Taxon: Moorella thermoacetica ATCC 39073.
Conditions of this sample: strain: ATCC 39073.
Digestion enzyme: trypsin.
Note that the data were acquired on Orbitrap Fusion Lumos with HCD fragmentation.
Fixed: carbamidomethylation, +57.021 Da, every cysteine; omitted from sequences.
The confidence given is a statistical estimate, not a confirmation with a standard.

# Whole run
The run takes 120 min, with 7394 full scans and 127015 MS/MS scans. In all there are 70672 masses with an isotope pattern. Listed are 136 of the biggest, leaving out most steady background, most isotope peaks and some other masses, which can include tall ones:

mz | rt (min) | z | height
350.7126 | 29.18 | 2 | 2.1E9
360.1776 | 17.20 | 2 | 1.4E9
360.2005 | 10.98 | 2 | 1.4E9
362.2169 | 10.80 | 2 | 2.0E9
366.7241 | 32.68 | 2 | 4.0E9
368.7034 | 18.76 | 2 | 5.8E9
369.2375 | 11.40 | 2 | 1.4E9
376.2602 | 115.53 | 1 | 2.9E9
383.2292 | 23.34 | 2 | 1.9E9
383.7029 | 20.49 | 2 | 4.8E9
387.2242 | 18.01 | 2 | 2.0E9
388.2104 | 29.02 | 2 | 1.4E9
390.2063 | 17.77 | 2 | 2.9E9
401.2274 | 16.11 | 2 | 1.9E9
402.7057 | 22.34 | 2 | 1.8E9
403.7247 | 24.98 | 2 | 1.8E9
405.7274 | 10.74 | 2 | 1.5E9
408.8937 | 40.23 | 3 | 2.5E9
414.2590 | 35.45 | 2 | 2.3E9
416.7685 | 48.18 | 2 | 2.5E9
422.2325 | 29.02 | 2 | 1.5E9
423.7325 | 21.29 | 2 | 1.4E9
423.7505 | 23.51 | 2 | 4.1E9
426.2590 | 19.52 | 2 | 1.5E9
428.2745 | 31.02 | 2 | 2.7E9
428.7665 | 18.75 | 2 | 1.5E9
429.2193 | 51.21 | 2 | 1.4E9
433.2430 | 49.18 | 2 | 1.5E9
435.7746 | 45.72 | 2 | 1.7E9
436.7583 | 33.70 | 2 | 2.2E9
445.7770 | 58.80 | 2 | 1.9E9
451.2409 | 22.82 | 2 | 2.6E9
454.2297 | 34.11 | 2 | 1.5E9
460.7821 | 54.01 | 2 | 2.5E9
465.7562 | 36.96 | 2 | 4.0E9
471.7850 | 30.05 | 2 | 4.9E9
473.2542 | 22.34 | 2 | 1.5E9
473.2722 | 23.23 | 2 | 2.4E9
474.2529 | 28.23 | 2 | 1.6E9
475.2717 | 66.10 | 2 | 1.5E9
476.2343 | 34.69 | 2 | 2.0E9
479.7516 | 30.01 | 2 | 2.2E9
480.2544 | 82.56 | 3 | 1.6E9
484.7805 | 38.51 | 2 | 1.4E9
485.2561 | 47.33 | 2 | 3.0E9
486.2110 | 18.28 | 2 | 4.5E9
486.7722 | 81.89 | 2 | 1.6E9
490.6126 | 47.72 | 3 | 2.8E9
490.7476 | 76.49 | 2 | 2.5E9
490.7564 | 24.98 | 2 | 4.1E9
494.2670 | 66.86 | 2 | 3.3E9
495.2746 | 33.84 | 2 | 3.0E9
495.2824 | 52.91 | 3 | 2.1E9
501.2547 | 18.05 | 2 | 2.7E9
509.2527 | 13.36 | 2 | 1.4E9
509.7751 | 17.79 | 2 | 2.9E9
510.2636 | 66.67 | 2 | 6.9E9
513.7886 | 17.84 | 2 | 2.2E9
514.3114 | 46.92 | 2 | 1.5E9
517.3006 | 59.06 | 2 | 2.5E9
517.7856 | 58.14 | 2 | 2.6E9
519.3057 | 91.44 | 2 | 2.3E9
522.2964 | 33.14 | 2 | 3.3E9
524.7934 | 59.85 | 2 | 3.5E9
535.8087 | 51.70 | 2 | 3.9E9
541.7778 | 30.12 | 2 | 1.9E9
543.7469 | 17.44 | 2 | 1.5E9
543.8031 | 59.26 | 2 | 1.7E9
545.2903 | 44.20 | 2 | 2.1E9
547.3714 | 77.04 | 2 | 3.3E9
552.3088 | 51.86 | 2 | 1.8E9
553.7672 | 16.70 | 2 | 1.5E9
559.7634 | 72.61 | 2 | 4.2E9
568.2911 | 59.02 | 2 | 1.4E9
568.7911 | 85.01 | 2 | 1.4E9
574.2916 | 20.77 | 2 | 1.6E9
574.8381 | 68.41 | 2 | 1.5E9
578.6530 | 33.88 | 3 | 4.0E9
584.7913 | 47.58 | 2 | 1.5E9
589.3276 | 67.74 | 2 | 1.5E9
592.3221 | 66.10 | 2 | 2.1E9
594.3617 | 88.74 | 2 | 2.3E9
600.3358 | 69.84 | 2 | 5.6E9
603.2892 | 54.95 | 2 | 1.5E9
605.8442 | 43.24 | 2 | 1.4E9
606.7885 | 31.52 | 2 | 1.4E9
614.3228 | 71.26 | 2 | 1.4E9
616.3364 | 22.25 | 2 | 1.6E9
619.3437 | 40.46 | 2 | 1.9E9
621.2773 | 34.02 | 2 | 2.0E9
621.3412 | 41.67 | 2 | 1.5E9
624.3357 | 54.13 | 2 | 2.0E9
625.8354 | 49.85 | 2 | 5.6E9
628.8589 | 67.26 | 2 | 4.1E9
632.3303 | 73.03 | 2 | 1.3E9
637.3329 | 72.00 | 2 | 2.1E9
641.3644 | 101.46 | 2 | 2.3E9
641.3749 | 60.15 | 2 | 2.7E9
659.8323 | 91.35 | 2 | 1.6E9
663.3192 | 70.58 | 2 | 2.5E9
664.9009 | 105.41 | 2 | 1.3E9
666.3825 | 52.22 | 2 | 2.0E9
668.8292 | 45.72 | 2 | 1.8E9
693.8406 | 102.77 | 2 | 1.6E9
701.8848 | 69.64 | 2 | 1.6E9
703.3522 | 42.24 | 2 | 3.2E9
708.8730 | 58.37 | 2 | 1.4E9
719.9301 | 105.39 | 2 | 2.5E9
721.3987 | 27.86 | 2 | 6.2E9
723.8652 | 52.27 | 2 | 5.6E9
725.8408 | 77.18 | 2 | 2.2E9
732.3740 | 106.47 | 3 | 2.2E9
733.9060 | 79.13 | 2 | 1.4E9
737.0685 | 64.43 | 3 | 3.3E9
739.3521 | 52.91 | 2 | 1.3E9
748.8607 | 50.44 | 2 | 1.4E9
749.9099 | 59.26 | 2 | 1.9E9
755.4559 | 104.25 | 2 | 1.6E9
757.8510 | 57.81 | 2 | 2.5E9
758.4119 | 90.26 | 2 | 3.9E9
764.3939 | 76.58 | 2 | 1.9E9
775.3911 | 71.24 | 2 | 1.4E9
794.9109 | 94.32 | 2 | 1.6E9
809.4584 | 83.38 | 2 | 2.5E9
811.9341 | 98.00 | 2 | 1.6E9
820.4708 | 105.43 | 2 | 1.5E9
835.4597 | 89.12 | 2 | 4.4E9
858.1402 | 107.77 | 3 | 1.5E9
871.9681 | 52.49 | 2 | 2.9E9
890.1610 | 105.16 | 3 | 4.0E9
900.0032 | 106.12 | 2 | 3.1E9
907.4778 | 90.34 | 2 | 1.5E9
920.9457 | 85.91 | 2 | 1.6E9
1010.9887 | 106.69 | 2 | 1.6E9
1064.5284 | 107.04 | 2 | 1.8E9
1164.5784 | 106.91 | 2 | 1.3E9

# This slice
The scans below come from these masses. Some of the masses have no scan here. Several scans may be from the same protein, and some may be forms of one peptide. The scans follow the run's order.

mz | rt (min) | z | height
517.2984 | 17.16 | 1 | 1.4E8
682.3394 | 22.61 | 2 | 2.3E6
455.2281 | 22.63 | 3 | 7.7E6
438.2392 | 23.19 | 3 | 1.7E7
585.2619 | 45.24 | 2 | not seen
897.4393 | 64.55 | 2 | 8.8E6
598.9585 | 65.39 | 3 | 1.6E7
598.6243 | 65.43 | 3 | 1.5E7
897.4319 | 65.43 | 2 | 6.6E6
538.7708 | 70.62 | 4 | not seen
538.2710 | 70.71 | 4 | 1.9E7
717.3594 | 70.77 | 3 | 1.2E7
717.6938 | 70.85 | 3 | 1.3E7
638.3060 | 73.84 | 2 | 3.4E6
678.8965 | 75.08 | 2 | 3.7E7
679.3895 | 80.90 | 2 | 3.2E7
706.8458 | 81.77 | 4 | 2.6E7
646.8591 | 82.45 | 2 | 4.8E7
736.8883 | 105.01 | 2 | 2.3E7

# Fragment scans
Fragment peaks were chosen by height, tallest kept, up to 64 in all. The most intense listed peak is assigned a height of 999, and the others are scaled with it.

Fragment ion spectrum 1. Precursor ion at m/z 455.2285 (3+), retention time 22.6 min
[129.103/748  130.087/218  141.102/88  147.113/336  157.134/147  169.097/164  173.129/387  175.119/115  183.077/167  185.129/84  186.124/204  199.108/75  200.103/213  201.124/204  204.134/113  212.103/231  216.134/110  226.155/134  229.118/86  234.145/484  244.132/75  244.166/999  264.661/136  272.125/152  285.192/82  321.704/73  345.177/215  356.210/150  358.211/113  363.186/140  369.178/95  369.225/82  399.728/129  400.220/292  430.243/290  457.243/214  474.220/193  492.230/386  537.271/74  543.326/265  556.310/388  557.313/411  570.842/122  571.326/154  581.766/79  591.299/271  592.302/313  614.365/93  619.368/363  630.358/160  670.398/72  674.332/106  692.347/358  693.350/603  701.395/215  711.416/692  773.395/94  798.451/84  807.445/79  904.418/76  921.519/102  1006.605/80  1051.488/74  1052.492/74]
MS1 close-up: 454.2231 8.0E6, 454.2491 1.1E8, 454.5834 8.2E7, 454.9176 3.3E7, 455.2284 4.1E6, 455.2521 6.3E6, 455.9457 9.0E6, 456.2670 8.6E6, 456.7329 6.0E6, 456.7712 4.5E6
What each peak is:
147.11: y1 +K
537.27: y5
674.33: y6 +H
904.42: y8 +TE
1051.49: y9 +F
185.13: b2 +IA
129.10: y1-H2O
130.09: y1-NH3
581.77: y10-NH3^2+
157.13: a2
285.19: a3
1052.49: y9 M+1
Best match: IAQFTEHTSAMK - fairly confident
From: Transcription attenuation protein MtrB (Moth_1870, Q2RHB9)

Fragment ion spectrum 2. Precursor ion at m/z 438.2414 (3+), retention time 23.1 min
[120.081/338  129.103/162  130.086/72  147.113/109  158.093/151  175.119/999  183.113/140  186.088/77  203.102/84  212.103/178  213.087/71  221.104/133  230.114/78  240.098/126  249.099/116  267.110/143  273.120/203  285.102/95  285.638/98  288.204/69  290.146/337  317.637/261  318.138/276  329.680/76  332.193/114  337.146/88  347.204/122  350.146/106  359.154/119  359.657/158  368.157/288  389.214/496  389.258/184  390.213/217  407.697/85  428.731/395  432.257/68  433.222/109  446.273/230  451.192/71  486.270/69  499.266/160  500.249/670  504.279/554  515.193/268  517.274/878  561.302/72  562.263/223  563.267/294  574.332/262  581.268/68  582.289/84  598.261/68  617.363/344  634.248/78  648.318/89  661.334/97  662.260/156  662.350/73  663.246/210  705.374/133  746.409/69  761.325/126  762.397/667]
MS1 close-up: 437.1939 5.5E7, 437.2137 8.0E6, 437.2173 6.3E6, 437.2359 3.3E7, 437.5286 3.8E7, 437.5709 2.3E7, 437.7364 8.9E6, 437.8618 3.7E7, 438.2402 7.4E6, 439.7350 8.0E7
What each peak is: no assignments
Best match: unassigned
Several fragments fit a peptide of similar m/z: TEHM[+15.9949]FMQVDR/3 at m/z 437.19, with y1 175.12, y2 290.15, b3 368.16, y3 389.21, b4 515.19, y4 517.27, y5 648.32, b5 662.26

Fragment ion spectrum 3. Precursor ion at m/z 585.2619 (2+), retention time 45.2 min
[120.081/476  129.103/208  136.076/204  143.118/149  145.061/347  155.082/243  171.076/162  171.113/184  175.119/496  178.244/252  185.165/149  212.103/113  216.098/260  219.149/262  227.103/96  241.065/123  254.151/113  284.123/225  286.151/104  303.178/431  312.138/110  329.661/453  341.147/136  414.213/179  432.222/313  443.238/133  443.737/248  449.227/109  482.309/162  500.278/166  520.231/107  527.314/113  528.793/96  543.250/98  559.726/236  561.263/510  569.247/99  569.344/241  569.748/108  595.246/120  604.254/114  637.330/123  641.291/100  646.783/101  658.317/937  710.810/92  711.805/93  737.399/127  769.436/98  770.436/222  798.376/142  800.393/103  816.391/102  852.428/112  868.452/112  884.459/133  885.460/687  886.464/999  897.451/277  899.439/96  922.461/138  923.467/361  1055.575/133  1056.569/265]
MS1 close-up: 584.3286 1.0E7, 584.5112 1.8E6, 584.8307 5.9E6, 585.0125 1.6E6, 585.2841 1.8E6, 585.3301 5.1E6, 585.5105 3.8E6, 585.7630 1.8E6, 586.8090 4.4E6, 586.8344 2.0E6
What each peak is: no assignments
Best match: no confident match

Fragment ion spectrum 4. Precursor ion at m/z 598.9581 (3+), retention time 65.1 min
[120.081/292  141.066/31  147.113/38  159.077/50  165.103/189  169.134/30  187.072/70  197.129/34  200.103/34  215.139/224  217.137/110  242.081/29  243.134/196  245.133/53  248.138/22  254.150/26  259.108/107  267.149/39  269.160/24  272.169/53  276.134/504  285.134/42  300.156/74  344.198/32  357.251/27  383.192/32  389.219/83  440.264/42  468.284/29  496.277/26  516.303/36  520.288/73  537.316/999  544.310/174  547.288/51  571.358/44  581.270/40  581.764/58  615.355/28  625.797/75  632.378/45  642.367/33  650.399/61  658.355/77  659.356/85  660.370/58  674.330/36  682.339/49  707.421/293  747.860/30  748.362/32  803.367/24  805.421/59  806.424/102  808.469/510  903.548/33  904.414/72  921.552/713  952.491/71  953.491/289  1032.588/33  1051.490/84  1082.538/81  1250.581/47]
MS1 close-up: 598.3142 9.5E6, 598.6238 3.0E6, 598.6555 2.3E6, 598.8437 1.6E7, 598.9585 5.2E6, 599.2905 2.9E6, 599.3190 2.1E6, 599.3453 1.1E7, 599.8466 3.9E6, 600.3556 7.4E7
What each peak is:
147.11: y1 +K
674.33: y6
803.37: y7 +E
904.41: y8 +T
1051.49: y9 +F
1250.58: y11 +AQ
625.80: y11^2+
682.34: y12^2+ +I
747.86: y13^2+ +M
187.07: b2 +GE
300.16: b3 +I
581.27: y10-H2O^2+
581.76: y10-NH3^2+
159.08: a2
120.08: F immonium
748.36: y13^2+ M+1
Best match: GEIMIAQFTEHTSAMK picked at isotope +1 - fairly confident
From: Transcription attenuation protein MtrB (Moth_1870, Q2RHB9)

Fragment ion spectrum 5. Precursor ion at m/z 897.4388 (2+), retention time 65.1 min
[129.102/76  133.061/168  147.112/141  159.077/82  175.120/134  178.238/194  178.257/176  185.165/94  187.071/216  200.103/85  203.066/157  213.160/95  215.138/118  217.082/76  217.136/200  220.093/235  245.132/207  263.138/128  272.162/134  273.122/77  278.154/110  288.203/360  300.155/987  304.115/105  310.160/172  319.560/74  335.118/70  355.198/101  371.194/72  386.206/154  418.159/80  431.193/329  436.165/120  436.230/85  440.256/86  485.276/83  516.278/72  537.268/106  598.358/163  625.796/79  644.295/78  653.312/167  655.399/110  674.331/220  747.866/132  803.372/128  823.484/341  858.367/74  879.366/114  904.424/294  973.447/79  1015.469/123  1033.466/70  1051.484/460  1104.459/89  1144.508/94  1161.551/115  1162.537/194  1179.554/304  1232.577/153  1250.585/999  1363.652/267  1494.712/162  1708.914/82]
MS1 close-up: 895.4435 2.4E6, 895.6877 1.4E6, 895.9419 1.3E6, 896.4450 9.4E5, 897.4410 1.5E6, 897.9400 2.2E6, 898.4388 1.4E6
Relative to scan 1, this peptide measures about 430.20 Da heavier. The peaks in common include that scan's y1, y5, y6, y8 and y9.
What each peak is:
147.11: y1 +K
278.15: y2 +M
436.23: y4 +SA
537.27: y5 +T
674.33: y6 +H
803.37: y7 +E
904.42: y8 +T
1051.48: y9 +F
1179.55: y10 +Q
1250.59: y11 +A
625.80: y11^2+
1363.65: y12 +I
1494.71: y13 +M
747.87: y13^2+
187.07: b2 +GE
300.16: b3 +I
431.19: b4 +M
129.10: y1-H2O
1033.47: y9-H2O
1161.55: y10-H2O
1162.54: y10-NH3
1232.58: y11-H2O
159.08: a2
272.16: a3
200.10: int. AQ
217.14: int. IM-CO
245.13: int. IM
Best match: GEIMIAQFTEHTSAMK - fairly confident
From: Transcription attenuation protein MtrB (Moth_1870, Q2RHB9)

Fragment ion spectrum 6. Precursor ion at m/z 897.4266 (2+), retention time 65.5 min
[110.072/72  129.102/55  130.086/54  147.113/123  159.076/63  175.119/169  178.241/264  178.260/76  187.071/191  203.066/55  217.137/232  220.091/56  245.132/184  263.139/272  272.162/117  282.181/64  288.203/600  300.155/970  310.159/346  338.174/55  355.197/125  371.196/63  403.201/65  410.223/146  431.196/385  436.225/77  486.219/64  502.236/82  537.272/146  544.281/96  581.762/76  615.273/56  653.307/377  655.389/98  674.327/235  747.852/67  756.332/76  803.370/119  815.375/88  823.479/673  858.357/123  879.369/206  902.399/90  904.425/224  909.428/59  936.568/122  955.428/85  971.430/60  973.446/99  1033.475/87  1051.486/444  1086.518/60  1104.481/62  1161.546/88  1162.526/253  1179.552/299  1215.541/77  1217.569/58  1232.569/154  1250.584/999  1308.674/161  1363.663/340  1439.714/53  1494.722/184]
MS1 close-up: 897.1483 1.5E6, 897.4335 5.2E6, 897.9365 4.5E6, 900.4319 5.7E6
Same precursor as scan 5 and at about the same time. The peaks in common include scan 5's y7, y8, y9, y10, y11, y12, y13 and y13^2+.
What each peak is:
147.11: y1 +K
436.23: y4 +SAM
537.27: y5 +T
674.33: y6 +H
803.37: y7 +E
904.43: y8 +T
1051.49: y9 +F
1179.55: y10 +Q
1250.58: y11 +A
1363.66: y12 +I
1494.72: y13 +M
747.85: y13^2+
187.07: b2 +GE
300.16: b3 +I
431.20: b4 +M
544.28: b5 +I
129.10: y1-H2O
130.09: y1-NH3
1033.48: y9-H2O
1161.55: y10-H2O
1162.53: y10-NH3
581.76: y10-NH3^2+
1232.57: y11-H2O
815.38: b15-H2O^2+
159.08: a2
272.16: a3
403.20: a4
217.14: int. IM-CO
245.13: int. IM
110.07: H immonium
Best match: GEIMIAQFTEHTSAMK - fairly confident
From: Transcription attenuation protein MtrB (Moth_1870, Q2RHB9)

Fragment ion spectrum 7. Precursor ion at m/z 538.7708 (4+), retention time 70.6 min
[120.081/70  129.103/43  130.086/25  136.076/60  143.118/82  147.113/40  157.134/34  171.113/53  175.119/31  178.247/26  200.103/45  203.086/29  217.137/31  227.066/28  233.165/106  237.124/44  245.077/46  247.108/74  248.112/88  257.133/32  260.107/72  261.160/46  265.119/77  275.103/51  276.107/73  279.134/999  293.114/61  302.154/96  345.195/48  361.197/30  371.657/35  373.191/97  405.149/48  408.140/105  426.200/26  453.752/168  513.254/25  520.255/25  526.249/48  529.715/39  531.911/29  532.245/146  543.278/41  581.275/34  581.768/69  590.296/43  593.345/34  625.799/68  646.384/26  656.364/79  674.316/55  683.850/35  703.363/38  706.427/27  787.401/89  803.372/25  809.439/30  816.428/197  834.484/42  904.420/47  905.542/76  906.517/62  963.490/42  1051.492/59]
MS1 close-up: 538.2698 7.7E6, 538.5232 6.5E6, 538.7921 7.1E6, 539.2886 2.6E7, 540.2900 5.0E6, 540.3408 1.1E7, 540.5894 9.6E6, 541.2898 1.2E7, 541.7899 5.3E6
What each peak is:
147.11: y1 +K
803.37: y7
904.42: y8 +T
1051.49: y9 +F
526.25: y9^2+
625.80: y11^2+ +AQ
543.28: b5
656.36: b6 +I
787.40: b7 +M
129.10: y1-H2O
130.09: y1-NH3
581.28: y10-H2O^2+
581.77: y10-NH3^2+
120.08: F immonium
Best match: LDKGEIMIAQFTEHTSAMK picked at isotope +2 - confident
From: Transcription attenuation protein MtrB (Moth_1870, Q2RHB9)

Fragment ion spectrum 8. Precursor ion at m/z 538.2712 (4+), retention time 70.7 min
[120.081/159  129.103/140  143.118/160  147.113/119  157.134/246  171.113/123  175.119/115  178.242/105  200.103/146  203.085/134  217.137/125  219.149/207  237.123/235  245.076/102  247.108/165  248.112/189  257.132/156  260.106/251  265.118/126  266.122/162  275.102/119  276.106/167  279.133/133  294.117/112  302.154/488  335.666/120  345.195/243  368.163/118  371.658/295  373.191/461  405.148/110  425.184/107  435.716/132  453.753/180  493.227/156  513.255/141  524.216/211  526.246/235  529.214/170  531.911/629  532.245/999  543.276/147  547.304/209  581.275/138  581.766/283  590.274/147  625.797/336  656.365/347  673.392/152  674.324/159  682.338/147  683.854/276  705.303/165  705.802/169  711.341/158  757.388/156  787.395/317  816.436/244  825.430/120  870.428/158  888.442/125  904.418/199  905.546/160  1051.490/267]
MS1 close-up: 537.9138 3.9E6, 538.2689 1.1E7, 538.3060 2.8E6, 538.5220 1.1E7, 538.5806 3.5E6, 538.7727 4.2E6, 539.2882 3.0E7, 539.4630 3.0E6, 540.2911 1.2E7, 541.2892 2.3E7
Relative to scan 5, this peptide measures about 356.19 Da heavier. The peaks in common include scan 5's y1, y6, y8, y9 and y11^2+. Moved by the same mass: that scan's b2 to 543.28 (b5 here), b4 to 787.40 (b7 here).
What each peak is:
147.11: y1 +K
674.32: y6
904.42: y8 +TE
1051.49: y9 +F
526.25: y9^2+
590.27: y10^2+ +Q
625.80: y11^2+ +A
682.34: y12^2+ +I
543.28: b5
656.37: b6 +I
787.40: b7 +M
129.10: y1-H2O
581.28: y10-H2O^2+
581.77: y10-NH3^2+
888.44: y16-H2O^2+
120.08: F immonium
Best match: LDKGEIMIAQFTEHTSAMK - confident
From: Transcription attenuation protein MtrB (Moth_1870, Q2RHB9)

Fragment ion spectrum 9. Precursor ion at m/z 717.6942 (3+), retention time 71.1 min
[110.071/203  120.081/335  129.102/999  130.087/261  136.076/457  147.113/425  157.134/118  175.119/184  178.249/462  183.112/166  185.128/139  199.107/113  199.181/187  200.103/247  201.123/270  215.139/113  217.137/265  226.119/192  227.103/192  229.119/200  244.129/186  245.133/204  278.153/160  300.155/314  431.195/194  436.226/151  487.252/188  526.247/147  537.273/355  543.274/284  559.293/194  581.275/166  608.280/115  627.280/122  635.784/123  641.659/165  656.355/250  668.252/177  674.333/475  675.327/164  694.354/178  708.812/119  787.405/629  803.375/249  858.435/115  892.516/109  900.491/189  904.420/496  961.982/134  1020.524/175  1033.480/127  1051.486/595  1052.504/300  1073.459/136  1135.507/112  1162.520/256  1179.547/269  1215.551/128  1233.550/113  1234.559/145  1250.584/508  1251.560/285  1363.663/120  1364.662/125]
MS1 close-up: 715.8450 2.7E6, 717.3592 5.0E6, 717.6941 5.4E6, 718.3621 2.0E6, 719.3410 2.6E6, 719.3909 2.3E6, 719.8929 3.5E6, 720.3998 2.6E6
What each peak is:
147.11: y1 +K
278.15: y2 +M
436.23: y4 +SA
537.27: y5 +T
674.33: y6 +H
803.38: y7 +E
904.42: y8 +T
1051.49: y9 +F
526.25: y9^2+
1179.55: y10 +Q
1250.58: y11 +A
1363.66: y12 +I
229.12: b2 +LD
543.27: b5 +KGE
656.36: b6 +I
787.41: b7 +M
900.49: b8 +I
129.10: y1-H2O
130.09: y1-NH3
1033.48: y9-H2O
1162.52: y10-NH3
581.28: y10-H2O^2+
1233.55: y11-NH3
199.11: b4-NH3^2+
201.12: a2
157.13: int. IA-CO
185.13: int. IA
200.10: int. AQ
217.14: int. IM-CO
244.13: int. DK
245.13: int. IM
300.16: int. GEI
431.20: int. GEIM
110.07: H immonium
120.08: F immonium
1234.56: y11-NH3 M+1
1364.66: y12 M+1
Best match: LDKGEIMIAQFTEHTSAMK picked at isotope +1 - confident
From: Transcription attenuation protein MtrB (Moth_1870, Q2RHB9)

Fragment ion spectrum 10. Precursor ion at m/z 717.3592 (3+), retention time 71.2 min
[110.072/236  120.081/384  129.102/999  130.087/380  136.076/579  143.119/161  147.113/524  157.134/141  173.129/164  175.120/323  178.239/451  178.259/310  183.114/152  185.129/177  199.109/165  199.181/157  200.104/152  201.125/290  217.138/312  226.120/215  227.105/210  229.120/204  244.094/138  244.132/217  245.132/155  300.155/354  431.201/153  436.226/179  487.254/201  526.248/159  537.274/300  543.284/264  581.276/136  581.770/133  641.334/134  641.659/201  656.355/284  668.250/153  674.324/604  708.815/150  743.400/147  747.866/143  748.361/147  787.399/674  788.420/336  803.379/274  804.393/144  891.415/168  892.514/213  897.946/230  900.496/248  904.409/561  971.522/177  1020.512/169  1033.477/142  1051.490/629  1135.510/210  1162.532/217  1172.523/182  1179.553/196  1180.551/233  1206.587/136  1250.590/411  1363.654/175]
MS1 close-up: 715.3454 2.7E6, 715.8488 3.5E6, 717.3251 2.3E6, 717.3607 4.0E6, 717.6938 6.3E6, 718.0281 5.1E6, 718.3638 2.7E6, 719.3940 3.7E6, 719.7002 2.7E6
Same neutral mass as scan 8, in a different charge state and at about the same time. The peaks in common include scan 8's b5, b6, b7, y1, y6, y8, y9 and y9^2+.
What each peak is:
147.11: y1 +K
436.23: y4 +SAM
537.27: y5 +T
674.32: y6 +H
803.38: y7 +E
904.41: y8 +T
1051.49: y9 +F
526.25: y9^2+
1179.55: y10 +Q
1250.59: y11 +A
1363.65: y12 +I
747.87: y13^2+ +M
804.39: y14^2+ +I
229.12: b2 +LD
543.28: b5 +KGE
656.36: b6 +I
787.40: b7 +M
900.50: b8 +I
971.52: b9 +A
129.10: y1-H2O
130.09: y1-NH3
1033.48: y9-H2O
1162.53: y10-NH3
581.28: y10-H2O^2+
581.77: y10-NH3^2+
199.11: b4-NH3^2+
201.13: a2
157.13: int. IA-CO
185.13: int. IA
200.10: int. AQ
217.14: int. IM-CO
245.13: int. IM
300.16: int. GEI
110.07: H immonium
120.08: F immonium
748.36: y13^2+ M+1
1180.55: y10 M+1
Best match: LDKGEIMIAQFTEHTSAMK - confident
From: Transcription attenuation protein MtrB (Moth_1870, Q2RHB9)

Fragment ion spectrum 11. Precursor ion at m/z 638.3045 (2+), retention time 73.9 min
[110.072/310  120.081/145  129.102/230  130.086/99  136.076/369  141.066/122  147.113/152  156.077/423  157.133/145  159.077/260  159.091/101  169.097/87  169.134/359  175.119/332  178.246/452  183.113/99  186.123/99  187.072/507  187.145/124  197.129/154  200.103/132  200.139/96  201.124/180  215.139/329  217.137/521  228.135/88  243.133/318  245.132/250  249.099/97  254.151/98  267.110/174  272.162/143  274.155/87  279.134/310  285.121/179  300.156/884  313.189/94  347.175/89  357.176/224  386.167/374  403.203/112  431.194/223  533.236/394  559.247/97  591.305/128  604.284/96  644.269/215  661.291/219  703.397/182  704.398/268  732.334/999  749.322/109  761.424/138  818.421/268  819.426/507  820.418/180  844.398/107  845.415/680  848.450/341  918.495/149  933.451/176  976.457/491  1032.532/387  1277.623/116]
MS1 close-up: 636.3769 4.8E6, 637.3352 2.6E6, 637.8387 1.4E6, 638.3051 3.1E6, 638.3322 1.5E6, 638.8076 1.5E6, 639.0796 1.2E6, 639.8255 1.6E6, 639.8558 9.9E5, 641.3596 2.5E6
Against scan 6, this peptide measures about 518.24 Da lighter. The peaks in common include that scan's b2, b3 and b4. Shifted by that mass: that scan's y7 to 285.12 (y2 here), y9 to 533.24 (y4 here), y11 to 732.33 (y6 here), y12 to 845.42 (y7 here), y13 to 976.46 (y8 here).
What each peak is:
156.08: y1 +H
285.12: y2 +E
386.17: y3 +T
533.24: y4 +F
661.29: y5 +Q
732.33: y6 +A
845.42: y7 +I
976.46: y8 +M
187.07: b2 +GE
300.16: b3 +I
431.19: b4 +M
267.11: y2-H2O
644.27: y5-NH3
159.08: a2
272.16: a3
403.20: a4
200.10: int. AQ
215.14: int. EI-CO
217.14: int. IM-CO
243.13: int. EI
245.13: int. IM
313.19: int. IAQ
110.07: H immonium
120.08: F immonium
Best match: GEIMIAQFTEH - confident
From: Transcription attenuation protein MtrB (Moth_1870, Q2RHB9)

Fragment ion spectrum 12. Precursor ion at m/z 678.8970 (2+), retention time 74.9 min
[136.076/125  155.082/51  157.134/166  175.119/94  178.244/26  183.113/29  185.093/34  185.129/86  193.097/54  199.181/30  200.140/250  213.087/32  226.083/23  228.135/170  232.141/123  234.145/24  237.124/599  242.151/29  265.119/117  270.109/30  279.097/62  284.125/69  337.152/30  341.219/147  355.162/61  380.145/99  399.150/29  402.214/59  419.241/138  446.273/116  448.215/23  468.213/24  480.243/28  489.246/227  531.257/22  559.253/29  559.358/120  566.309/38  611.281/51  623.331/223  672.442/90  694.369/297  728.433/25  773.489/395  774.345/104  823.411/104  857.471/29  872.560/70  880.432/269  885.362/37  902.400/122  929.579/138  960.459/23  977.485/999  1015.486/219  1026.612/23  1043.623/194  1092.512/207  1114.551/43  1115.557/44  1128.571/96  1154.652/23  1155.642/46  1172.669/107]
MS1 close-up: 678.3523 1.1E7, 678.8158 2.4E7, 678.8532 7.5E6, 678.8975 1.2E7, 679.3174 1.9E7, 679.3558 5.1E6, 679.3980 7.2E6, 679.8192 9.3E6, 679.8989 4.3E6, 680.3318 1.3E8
What each peak is:
175.12: y1 +R
446.27: y4 +GLT
559.36: y5 +I
672.44: y6 +I
773.49: y7 +T
872.56: y8 +V
929.58: y9 +G
1043.62: y10 +N
1172.67: y11 +E
185.13: b2 +AL
1154.65: y11-H2O
1155.64: y11-NH3
468.21: b5-NH3
157.13: a2
Best match: ALENGVTIIGLTR - confident
From: Transcription attenuation protein MtrB (Moth_1870, Q2RHB9)
Likely co-fragmented peptide: TYDPGEAGFPFR/2 at m/z 678.82, with b2 265.12, b3 380.15, y3 419.24, y4 566.31, y5 623.33, y6 694.37, y7 823.41, y8 880.43, y9 977.49, y10 1092.51

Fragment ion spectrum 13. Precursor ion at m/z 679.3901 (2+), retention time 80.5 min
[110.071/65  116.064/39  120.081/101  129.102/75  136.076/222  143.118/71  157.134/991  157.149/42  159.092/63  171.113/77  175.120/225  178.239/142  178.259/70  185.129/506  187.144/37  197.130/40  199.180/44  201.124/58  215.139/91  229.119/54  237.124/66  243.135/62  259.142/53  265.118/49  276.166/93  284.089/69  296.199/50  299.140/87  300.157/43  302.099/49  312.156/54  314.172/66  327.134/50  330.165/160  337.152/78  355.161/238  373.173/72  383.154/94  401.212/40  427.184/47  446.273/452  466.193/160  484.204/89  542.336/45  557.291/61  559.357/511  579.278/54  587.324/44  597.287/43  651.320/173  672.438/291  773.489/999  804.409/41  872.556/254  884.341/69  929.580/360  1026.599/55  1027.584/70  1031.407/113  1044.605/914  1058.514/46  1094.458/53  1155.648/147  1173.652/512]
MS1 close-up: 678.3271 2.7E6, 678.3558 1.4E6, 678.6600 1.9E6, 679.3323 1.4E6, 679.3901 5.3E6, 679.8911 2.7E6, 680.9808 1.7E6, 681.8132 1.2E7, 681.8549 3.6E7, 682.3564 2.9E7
Relative to scan 12, the neutral mass is about 0.99 Da heavier. The peaks in common include scan 12's b2, y1, y4, y5, y6, y7, y8 and y9. Shifted by that mass: that scan's y10 to 1044.61, y11 to 1173.65.
What each peak is:
175.12: y1 +R
276.17: y2 +T
446.27: y4 +GL
559.36: y5 +I
672.44: y6 +I
773.49: y7 +T
872.56: y8 +V
929.58: y9 +G
1044.61: y10 +N[+0.9840]
1173.65: y11 +E
587.32: y11^2+
185.13: b2 +AL
314.17: b3 +E
259.14: y2-NH3
542.34: y5-NH3
1026.60: y10-H2O
1027.58: y10-NH3
1155.65: y11-H2O
157.13: a2
143.12: int. IG-CO
171.11: int. IG
187.14: int. TI-CO
197.13: int. TI-H2O
201.12: int. VT
215.14: int. TI
243.14: int. LE
284.09: int. EN[+0.9840]G-H2O
302.10: int. EN[+0.9840]G
373.17: int. N[+0.9840]GVT
Best match: ALEN[+0.9840]GVTIIGLTR - confident
From: Transcription attenuation protein MtrB (Moth_1870, Q2RHB9)

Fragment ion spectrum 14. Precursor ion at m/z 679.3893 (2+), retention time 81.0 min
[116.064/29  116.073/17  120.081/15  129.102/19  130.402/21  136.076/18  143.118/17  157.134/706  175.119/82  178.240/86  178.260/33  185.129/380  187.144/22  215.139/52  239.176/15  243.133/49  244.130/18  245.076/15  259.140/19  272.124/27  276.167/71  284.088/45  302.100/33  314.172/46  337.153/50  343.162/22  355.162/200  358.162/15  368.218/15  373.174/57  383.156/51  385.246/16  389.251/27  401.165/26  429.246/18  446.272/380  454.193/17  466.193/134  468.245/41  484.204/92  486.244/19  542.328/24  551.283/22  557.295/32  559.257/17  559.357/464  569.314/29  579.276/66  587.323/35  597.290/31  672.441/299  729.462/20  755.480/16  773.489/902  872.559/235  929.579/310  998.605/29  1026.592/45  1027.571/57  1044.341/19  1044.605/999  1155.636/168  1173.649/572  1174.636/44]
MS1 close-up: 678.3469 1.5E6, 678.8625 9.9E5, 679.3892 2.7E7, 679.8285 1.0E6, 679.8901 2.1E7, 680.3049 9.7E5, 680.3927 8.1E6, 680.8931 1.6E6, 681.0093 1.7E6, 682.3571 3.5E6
The same precursor as scan 13 and at about the same time. Recurring here: that scan's y5, y6, y7, y8, y9, y10, y11 and y11^2+.
What each peak is:
175.12: y1 +R
276.17: y2 +T
389.25: y3 +L
446.27: y4 +G
559.36: y5 +I
672.44: y6 +I
773.49: y7 +T
872.56: y8 +V
929.58: y9 +G
1044.61: y10 +N[+0.9840]
1173.65: y11 +E
587.32: y11^2+
185.13: b2 +AL
314.17: b3 +E
259.14: y2-NH3
429.25: y4-NH3
542.33: y5-NH3
755.48: y7-H2O
1026.59: y10-H2O
1027.57: y10-NH3
1155.64: y11-H2O
157.13: a2
187.14: int. TI-CO
215.14: int. TI
243.13: int. LE
245.08: int. EN[+0.9840]
272.12: int. N[+0.9840]GV
284.09: int. EN[+0.9840]G-H2O
302.10: int. EN[+0.9840]G
358.16: int. LEN[+0.9840]
373.17: int. N[+0.9840]GVT
385.25: int. TIIG
401.17: int. EN[+0.9840]GV
Best match: ALEN[+0.9840]GVTIIGLTR - confident
From: Transcription attenuation protein MtrB (Moth_1870, Q2RHB9)

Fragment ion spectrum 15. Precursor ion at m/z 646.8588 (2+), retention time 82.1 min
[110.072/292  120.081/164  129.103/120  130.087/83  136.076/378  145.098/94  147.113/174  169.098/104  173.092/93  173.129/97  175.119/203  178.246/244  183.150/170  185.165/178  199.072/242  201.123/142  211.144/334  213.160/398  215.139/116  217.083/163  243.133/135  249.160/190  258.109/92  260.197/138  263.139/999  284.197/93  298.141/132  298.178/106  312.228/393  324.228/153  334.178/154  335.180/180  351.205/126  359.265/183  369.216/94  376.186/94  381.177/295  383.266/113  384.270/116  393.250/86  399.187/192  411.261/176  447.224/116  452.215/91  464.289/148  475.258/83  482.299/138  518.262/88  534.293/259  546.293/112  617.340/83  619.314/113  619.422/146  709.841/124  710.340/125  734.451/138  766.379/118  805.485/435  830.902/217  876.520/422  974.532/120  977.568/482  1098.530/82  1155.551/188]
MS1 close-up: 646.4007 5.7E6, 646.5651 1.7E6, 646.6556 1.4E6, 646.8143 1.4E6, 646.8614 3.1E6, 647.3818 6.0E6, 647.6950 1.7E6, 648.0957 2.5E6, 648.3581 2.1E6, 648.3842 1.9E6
What each peak is:
147.11: y1 +K
260.20: y2 +I
359.27: y3 +V
619.42: y5 +FI
734.45: y6 +D
805.49: y7 +A
876.52: y8 +A
977.57: y9 +T
217.08: b2 +ES
129.10: y1-H2O
130.09: y1-NH3
199.07: b2-H2O
298.14: b3-H2O
399.19: b4-H2O
258.11: int. AAD
376.19: int. DFI
447.22: int. ADFI
475.26: int. DFIV
120.08: F immonium
Best match: ESVTAADFIVIK - confident
From: Transcription attenuation protein MtrB (Moth_1870, Q2RHB9)

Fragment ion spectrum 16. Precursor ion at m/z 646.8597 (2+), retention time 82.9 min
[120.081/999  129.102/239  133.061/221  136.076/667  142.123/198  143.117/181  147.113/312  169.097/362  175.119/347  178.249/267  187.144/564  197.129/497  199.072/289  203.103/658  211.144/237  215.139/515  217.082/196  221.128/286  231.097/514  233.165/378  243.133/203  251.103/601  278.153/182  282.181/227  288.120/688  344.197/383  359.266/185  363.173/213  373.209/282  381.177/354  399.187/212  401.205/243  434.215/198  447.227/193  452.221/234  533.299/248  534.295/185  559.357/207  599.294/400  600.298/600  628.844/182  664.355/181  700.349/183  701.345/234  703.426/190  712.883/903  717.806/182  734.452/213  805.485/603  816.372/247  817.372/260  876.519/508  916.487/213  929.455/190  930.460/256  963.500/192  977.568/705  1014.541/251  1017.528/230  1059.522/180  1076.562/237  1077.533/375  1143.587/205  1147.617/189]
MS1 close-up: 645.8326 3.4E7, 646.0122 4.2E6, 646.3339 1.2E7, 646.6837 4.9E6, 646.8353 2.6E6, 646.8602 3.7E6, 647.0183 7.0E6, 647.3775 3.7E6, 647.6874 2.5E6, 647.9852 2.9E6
Same precursor as scan 15. The peaks in common include scan 15's b2, y1, y3, y6, y7, y8 and y9.
What each peak is:
147.11: y1 +K
359.27: y3 +VI
734.45: y6 +DFI
805.49: y7 +A
876.52: y8 +A
977.57: y9 +T
217.08: b2 +ES
129.10: y1-H2O
199.07: b2-H2O
399.19: b4-H2O
447.23: int. ADFI
120.08: F immonium
Best match: ESVTAADFIVIK - confident
From: Transcription attenuation protein MtrB (Moth_1870, Q2RHB9)

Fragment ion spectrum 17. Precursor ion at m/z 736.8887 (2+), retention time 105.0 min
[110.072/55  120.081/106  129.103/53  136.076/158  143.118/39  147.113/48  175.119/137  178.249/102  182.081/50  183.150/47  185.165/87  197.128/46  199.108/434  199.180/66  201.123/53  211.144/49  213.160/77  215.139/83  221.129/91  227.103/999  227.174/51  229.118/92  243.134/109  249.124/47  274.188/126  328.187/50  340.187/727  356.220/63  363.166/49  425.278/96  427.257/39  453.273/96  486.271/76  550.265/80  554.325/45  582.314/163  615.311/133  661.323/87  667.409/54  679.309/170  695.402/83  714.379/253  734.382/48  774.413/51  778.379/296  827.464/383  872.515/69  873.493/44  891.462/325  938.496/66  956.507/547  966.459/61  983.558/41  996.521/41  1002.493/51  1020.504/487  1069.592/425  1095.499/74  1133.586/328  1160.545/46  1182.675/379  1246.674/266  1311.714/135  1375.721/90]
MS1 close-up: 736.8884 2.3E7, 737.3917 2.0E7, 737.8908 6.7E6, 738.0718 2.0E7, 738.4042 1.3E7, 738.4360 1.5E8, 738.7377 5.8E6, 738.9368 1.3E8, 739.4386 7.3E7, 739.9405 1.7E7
What each peak is:
175.12: y1 +R
778.38: y6
891.46: y7 +I
1020.50: y8 +E
1133.59: y9 +L
1246.67: y10 +I
1375.72: y11 +E
227.10: b2 +PE
340.19: b3 +I
453.27: b4 +L
582.31: b5 +E
695.40: b6 +I
1002.49: y8-H2O
199.11: a2
425.28: a4
199.18: int. IL-CO
201.12: int. LS
215.14: int. EI-CO
227.17: int. IL
229.12: int. DL
243.13: int. EI
356.22: int. EIL
Best match: PEILEIKDLSCR - tentative; or EPILEIKDLSCR - doubtful

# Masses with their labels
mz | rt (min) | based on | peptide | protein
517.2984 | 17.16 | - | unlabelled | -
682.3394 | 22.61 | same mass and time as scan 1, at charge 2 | IAQFTEHTSAMK | Transcription attenuation protein MtrB (Q2RHB9)
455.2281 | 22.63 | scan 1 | IAQFTEHTSAMK | Transcription attenuation protein MtrB (Q2RHB9)
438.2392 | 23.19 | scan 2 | unlabelled | -
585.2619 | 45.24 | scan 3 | unlabelled | -
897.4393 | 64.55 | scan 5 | GEIMIAQFTEHTSAMK | Transcription attenuation protein MtrB (Q2RHB9)
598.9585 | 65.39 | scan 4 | GEIMIAQFTEHTSAMK picked at isotope +1 | Transcription attenuation protein MtrB (Q2RHB9)
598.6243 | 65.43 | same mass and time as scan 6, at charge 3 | GEIMIAQFTEHTSAMK | Transcription attenuation protein MtrB (Q2RHB9)
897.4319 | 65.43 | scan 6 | GEIMIAQFTEHTSAMK | Transcription attenuation protein MtrB (Q2RHB9)
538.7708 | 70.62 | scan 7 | LDKGEIMIAQFTEHTSAMK picked at isotope +2 | Transcription attenuation protein MtrB (Q2RHB9)
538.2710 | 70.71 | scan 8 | LDKGEIMIAQFTEHTSAMK | Transcription attenuation protein MtrB (Q2RHB9)
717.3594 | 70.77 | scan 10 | LDKGEIMIAQFTEHTSAMK | Transcription attenuation protein MtrB (Q2RHB9)
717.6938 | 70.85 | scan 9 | LDKGEIMIAQFTEHTSAMK picked at isotope +1 | Transcription attenuation protein MtrB (Q2RHB9)
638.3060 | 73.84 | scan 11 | GEIMIAQFTEH | Transcription attenuation protein MtrB (Q2RHB9)
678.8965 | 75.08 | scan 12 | ALENGVTIIGLTR | Transcription attenuation protein MtrB (Q2RHB9)
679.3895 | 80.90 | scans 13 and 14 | ALEN[+0.9840]GVTIIGLTR | Transcription attenuation protein MtrB (Q2RHB9)
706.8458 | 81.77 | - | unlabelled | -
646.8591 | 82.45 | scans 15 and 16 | ESVTAADFIVIK | Transcription attenuation protein MtrB (Q2RHB9)
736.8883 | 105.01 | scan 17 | PEILEIKDLSCR (uncertain) | -

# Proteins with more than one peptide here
- Scans 1, 4, 5, 6, 7, 8, 9, 10, 11, 12, 13, 14, 15 and 16: 6 peptides of Transcription attenuation protein MtrB (Moth_1870, Q2RHB9). These scans cover residues 5-29 and 41-59 of its 77 residues.